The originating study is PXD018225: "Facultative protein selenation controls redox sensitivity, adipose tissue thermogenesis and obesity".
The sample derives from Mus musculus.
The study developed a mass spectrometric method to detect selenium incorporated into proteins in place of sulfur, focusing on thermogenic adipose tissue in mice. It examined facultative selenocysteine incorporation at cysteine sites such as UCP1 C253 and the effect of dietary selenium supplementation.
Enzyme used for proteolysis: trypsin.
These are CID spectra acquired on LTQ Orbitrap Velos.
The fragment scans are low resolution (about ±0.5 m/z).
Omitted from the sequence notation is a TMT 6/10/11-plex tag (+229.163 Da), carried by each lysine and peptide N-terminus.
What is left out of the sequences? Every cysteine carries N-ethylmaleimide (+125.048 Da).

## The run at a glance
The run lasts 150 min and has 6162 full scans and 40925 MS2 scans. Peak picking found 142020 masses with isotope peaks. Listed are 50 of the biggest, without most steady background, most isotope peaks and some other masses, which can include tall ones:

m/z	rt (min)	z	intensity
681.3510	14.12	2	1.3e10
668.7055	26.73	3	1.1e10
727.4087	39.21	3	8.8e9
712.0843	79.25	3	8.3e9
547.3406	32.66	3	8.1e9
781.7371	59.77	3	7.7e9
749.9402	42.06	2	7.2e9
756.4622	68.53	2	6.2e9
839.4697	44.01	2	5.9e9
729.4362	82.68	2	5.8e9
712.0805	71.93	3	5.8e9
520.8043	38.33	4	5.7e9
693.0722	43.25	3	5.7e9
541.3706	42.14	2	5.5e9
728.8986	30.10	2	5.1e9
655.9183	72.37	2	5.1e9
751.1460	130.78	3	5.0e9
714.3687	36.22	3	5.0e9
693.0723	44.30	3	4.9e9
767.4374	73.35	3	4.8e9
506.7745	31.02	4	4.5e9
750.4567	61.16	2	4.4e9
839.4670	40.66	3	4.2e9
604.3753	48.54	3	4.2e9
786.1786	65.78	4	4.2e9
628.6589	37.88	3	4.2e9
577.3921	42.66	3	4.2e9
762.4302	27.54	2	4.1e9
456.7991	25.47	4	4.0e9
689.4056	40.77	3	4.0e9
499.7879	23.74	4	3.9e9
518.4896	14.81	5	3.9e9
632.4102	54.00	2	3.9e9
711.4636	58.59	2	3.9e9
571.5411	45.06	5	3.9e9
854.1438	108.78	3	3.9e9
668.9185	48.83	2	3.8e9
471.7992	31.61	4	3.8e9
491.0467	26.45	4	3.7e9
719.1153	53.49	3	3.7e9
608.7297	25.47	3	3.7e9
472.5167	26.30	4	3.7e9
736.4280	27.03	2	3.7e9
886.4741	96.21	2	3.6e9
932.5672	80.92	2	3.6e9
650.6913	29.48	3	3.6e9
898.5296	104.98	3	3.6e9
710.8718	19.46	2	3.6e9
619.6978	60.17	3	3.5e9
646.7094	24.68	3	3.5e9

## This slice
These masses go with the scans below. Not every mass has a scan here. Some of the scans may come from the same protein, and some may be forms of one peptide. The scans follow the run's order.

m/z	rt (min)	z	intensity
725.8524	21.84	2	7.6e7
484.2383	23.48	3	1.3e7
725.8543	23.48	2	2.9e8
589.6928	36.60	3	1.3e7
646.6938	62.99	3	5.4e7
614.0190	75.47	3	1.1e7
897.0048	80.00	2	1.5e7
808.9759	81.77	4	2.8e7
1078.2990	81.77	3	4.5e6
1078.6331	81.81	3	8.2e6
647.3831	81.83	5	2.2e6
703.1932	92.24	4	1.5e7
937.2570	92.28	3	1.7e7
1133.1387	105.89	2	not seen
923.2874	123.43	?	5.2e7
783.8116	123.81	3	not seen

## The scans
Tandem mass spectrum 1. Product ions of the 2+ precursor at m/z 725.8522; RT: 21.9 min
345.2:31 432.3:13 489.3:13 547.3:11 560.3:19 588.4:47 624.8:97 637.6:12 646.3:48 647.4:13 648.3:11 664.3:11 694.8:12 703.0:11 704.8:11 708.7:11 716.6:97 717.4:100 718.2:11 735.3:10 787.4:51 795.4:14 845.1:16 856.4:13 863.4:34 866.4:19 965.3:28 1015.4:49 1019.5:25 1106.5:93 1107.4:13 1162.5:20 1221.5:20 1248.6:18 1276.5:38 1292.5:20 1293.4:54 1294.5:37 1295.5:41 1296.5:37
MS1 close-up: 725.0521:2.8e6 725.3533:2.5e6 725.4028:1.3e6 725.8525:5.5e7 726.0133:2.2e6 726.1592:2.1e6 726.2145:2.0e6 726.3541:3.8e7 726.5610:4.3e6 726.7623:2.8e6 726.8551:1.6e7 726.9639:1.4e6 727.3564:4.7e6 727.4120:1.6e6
Shortlist:
1) DSGVQACFNR | 99%
Annotated peaks:
mz,ion
345.2,b1
432.3,b2 or y6 2+
489.3,b3
560.3,a4
588.4,b4
646.3,y4-H2O
647.4,y4-H2O 13C
664.3,y4
716.6,parent-H2O 2+
735.3,y5
787.4,b6
863.4,y6
1015.4,b7
1019.5,y8
1106.5,y9
1107.4,y9 13C
1162.5,b8
1248.6,a9
1276.5,b9

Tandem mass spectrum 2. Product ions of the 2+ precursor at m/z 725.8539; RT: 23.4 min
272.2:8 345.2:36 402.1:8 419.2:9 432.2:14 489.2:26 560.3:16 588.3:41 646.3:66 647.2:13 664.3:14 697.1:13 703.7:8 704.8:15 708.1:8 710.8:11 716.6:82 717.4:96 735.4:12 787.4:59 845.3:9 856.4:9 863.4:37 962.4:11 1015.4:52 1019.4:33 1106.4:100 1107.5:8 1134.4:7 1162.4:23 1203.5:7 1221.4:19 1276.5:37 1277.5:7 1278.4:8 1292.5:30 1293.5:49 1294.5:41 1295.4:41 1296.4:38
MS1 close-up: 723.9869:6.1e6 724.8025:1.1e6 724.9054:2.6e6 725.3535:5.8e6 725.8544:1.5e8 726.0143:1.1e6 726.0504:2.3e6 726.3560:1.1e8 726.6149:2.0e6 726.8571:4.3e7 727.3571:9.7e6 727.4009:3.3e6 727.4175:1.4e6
The same precursor as scan 1, but 2 min later. The peaks in common include scan 1's b7, b8, b9, y4, y5, y6, y8 and y9.
Shortlist:
1) DSGVQACFNR | 99%
Annotated peaks:
mz,ion
272.2,y2-NH3
345.2,b1
419.2,y3-NH3
432.2,b2
489.2,b3
560.3,a4
588.3,b4
646.3,y4-H2O
664.3,y4
716.6,parent-H2O 2+
735.4,y5
787.4,b6
845.3,y6-H2O
863.4,y6
962.4,y7
1015.4,b7
1019.4,y8
1106.4,y9
1107.5,y9 13C
1134.4,a8
1162.4,b8
1276.5,b9
1277.5,b9 13C

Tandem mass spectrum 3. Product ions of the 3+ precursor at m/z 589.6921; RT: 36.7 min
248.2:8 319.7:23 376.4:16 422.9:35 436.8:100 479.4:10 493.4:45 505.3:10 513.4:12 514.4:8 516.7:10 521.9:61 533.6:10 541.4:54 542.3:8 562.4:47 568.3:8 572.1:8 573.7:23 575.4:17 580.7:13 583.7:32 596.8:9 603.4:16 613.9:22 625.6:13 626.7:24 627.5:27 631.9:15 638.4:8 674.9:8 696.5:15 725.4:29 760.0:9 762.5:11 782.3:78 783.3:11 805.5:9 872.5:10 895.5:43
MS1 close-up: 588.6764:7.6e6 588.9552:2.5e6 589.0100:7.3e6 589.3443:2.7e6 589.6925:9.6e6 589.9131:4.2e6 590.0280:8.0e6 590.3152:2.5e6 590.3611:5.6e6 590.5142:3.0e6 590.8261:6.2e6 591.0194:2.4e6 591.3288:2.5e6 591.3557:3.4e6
Shortlist:
1) IVVPPHLGYGEK | 99%
Annotated peaks:
mz,ion
376.4,y1
436.8,b6 2+
493.4,b7 2+
505.3,y2
513.4,a3
516.7,y7 2+
521.9,b8 2+
541.4,b3
542.3,b3 13C
562.4,y3
583.7,parent-H2O 3+
603.4,b9 2+
613.9,y9 2+
631.9,b10 2+
638.4,b4
696.5,b11 2+
725.4,y4
782.3,y5
783.3,y5 13C
872.5,b6
895.5,y6

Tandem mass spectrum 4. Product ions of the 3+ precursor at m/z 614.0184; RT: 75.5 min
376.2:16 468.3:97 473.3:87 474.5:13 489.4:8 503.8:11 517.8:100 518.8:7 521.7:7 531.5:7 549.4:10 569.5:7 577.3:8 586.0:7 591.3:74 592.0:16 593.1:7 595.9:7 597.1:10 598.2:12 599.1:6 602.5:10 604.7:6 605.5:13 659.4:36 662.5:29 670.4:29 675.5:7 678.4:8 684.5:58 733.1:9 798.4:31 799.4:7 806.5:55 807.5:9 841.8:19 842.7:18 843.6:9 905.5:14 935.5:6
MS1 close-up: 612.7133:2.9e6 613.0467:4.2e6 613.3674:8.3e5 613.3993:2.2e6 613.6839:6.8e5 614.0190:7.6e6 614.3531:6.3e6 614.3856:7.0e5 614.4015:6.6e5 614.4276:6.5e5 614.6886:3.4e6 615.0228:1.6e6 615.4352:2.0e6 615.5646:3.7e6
Shortlist:
1) AGCLVHVFWPK | 99%
Annotated peaks:
mz,ion
376.2,y1
468.3,b6 2+
473.3,y2
474.5,y2 13C
517.8,b7 2+
521.7,y6 2+
591.3,b8 2+
659.4,y3
684.5,b9 2+
733.1,b10 2+
798.4,b5
799.4,b5 13C
806.5,y4
807.5,y4 13C
905.5,y5
935.5,b6

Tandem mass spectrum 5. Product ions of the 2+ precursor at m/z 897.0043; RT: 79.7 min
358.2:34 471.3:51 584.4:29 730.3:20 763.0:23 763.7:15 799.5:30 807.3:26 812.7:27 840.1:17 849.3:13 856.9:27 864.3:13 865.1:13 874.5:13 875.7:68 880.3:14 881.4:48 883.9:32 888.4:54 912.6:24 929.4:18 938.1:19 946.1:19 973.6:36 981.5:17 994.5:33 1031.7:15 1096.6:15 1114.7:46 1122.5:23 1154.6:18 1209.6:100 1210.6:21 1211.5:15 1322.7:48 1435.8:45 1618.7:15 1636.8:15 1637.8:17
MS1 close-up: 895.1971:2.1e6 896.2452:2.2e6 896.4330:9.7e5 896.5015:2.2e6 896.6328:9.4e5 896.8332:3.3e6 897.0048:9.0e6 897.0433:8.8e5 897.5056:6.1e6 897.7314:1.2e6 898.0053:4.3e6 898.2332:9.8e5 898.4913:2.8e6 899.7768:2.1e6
Shortlist:
1) QLISQIGNAMGYIR | 99%
Annotated peaks:
mz,ion
358.2,b1
471.3,b2
584.4,b3
799.5,b5
807.3,y7-NH3
881.4,y8
888.4,parent-H2O 2+
912.6,b6
994.5,y9
1122.5,y10
1154.6,b9
1209.6,y11
1210.6,y11 13C
1322.7,y12
1435.8,y13
1618.7,b13

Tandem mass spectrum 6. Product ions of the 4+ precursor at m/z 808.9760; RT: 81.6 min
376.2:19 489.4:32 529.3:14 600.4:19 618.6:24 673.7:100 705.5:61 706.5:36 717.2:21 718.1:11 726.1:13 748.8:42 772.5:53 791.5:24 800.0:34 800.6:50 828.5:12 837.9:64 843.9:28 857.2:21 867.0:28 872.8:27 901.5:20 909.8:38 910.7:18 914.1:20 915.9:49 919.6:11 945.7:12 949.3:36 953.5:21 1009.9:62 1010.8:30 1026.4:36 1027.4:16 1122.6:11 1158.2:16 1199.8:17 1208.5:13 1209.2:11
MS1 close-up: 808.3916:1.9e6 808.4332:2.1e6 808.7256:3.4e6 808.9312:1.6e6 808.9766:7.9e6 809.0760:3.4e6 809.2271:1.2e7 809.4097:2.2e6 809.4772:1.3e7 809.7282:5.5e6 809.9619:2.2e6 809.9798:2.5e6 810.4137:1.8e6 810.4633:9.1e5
Shortlist:
1) EKLCFLDKVEPQATISEIK | 99%
Annotated peaks:
mz,ion
376.2,y1
489.4,y2
529.3,b4 2+
618.6,y3
673.7,b10 3+
705.5,y4
706.5,y4 13C
717.2,b7 2+
726.1,y15 3+
748.8,b12 3+
772.5,b13 3+
872.8,b16 3+
901.5,y12 2+ or y6-H2O
915.9,b17 3+
919.6,y6
1009.9,b10 2+
1122.6,b12 2+
1208.5,b14 2+

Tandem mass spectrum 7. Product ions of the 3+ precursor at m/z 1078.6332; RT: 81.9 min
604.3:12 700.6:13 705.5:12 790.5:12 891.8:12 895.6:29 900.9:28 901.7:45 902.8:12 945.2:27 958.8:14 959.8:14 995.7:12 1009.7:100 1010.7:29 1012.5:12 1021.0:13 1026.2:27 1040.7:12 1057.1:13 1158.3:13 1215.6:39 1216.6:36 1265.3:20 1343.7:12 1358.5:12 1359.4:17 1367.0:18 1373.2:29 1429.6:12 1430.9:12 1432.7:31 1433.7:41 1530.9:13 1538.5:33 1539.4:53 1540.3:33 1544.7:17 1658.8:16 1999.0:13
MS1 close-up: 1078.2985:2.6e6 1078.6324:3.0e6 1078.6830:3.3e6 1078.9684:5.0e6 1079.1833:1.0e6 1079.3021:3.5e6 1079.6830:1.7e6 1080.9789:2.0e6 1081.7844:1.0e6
Shortlist:
1) EKLCFLDKVEPQATISEIK with an M+1 precursor | 85%
2) EKLCFLDKVEPQ(deam)ATISEIK | 5%
Deamidation and a 13C precursor both add about 1 Da.
Annotated peaks for the first candidate:
mz,ion
705.5,y4
895.6,b8 2+
900.9,y12 2+
945.2,b9 2+
958.8,y13 2+
1009.7,b10 2+
1040.7,b4-NH3
1215.6,y9
1216.6,y9 13C
1373.2,b17 2+
1429.6,b18 2+
1432.7,b7

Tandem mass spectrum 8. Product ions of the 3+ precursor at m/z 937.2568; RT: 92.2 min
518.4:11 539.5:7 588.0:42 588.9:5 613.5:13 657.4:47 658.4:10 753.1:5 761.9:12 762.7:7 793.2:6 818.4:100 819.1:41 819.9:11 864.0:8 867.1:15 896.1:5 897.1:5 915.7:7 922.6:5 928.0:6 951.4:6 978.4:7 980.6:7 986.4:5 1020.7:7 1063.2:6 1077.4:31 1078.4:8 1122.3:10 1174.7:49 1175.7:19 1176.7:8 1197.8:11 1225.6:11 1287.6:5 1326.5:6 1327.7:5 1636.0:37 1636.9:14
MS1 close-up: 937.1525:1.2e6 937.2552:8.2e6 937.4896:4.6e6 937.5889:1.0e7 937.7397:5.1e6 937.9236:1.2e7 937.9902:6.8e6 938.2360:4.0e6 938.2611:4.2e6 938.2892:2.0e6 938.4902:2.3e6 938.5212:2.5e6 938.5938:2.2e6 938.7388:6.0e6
Shortlist:
1) ALEKEPVPSILPPPLIPPSK | 90%
Annotated peaks:
mz,ion
539.5,y8 2+
588.0,y9 2+
613.5,b7 2+
657.4,y4
658.4,y4 13C
753.1,b10-H2O 2+
761.9,b10 2+
793.2,y13 2+
818.4,b11 2+
867.1,b12 2+
915.7,b13 2+
980.6,y7
1020.7,b15 2+
1077.4,b16 2+
1174.7,y9
1175.7,y9 13C
1197.8,a7
1225.6,b7
1287.6,y10
1636.0,b11
1636.9,b11 13C

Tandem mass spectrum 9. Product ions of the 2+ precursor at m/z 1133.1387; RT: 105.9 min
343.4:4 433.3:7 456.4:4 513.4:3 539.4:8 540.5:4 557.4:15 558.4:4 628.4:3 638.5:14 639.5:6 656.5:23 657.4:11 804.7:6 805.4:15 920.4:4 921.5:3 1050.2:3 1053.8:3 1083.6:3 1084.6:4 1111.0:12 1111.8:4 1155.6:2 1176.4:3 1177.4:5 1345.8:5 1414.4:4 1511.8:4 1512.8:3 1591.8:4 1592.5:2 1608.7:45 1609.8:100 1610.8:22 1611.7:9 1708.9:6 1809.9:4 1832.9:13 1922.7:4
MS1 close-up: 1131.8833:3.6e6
Shortlist:
1) IITVPPFLAYGEEGDGK with an M+1 precursor | 99%
Annotated peaks:
mz,ion
343.4,b1
433.3,y2
456.4,b2
539.4,b3-H2O
540.5,b3-H2O 13C
557.4,b3
558.4,b3 13C
628.4,a4
638.5,b4-H2O
639.5,b4-H2O 13C
656.5,b4
657.4,b4 13C
805.4,y13 2+
920.4,y7
1083.6,y8
1111.0,b8
1511.8,y12
1591.8,y13-NH3
1608.7,y13

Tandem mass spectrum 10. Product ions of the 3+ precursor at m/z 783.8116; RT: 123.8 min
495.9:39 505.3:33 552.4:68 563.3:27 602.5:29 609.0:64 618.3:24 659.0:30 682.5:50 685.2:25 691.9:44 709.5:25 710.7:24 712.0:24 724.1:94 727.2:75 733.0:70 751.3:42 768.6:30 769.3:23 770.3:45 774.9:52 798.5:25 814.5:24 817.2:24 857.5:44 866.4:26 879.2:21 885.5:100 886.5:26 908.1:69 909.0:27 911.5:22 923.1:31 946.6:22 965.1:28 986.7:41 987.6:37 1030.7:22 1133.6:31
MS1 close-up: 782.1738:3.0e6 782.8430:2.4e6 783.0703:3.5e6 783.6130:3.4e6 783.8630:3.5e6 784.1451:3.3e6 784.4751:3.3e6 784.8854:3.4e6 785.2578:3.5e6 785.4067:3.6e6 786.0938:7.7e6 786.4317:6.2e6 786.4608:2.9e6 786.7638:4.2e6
Shortlist:
1) VQWPLHILFTPAVLEK | 99%
Annotated peaks:
mz,ion
495.9,b6 2+
505.3,y2
552.4,b7 2+
609.0,b8 2+
618.3,y3
682.5,b9 2+
733.0,b10 2+
817.2,b12 2+
866.4,b13 2+
885.5,y6
886.5,y6 13C
923.1,b14 2+
986.7,y7
1133.6,y8

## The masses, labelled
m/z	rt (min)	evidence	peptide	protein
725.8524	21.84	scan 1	DSGVQACFNR	Gnai1
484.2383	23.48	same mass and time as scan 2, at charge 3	DSGVQACFNR	Gnai1
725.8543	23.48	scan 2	DSGVQACFNR	Gnai1
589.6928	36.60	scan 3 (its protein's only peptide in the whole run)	IVVPPHLGYGEK	Fkbp9 (rests on one peptide)
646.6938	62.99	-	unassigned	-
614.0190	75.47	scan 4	AGCLVHVFWPK	Mfn1
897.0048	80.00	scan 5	QLISQIGNAMGYIR	Washc4
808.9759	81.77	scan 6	EKLCFLDKVEPQATISEIK	Tecr
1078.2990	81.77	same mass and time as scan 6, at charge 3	EKLCFLDKVEPQATISEIK	Tecr
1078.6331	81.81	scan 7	EKLCFLDKVEPQATISEIK with an M+1 precursor	Tecr
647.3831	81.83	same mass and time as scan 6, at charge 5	EKLCFLDKVEPQATISEIK	Tecr
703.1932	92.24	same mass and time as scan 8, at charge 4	ALEKEPVPSILPPPLIPPSK	Eps15l1
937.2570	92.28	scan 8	ALEKEPVPSILPPPLIPPSK	Eps15l1
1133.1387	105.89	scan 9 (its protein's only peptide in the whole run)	IITVPPFLAYGEEGDGK with an M+1 precursor	Fkbp9 (rests on one peptide)
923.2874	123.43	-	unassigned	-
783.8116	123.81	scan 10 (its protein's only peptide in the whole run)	VQWPLHILFTPAVLEK	Tubgcp4 (rests on one peptide)

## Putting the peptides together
- Scans 3 and 9: 2 peptides of Peptidyl-prolyl cis-trans isomerase FKBP9 (Fkbp9, Q9Z247). These scans cover residues 220-236 and 333-344 of its 570 residues.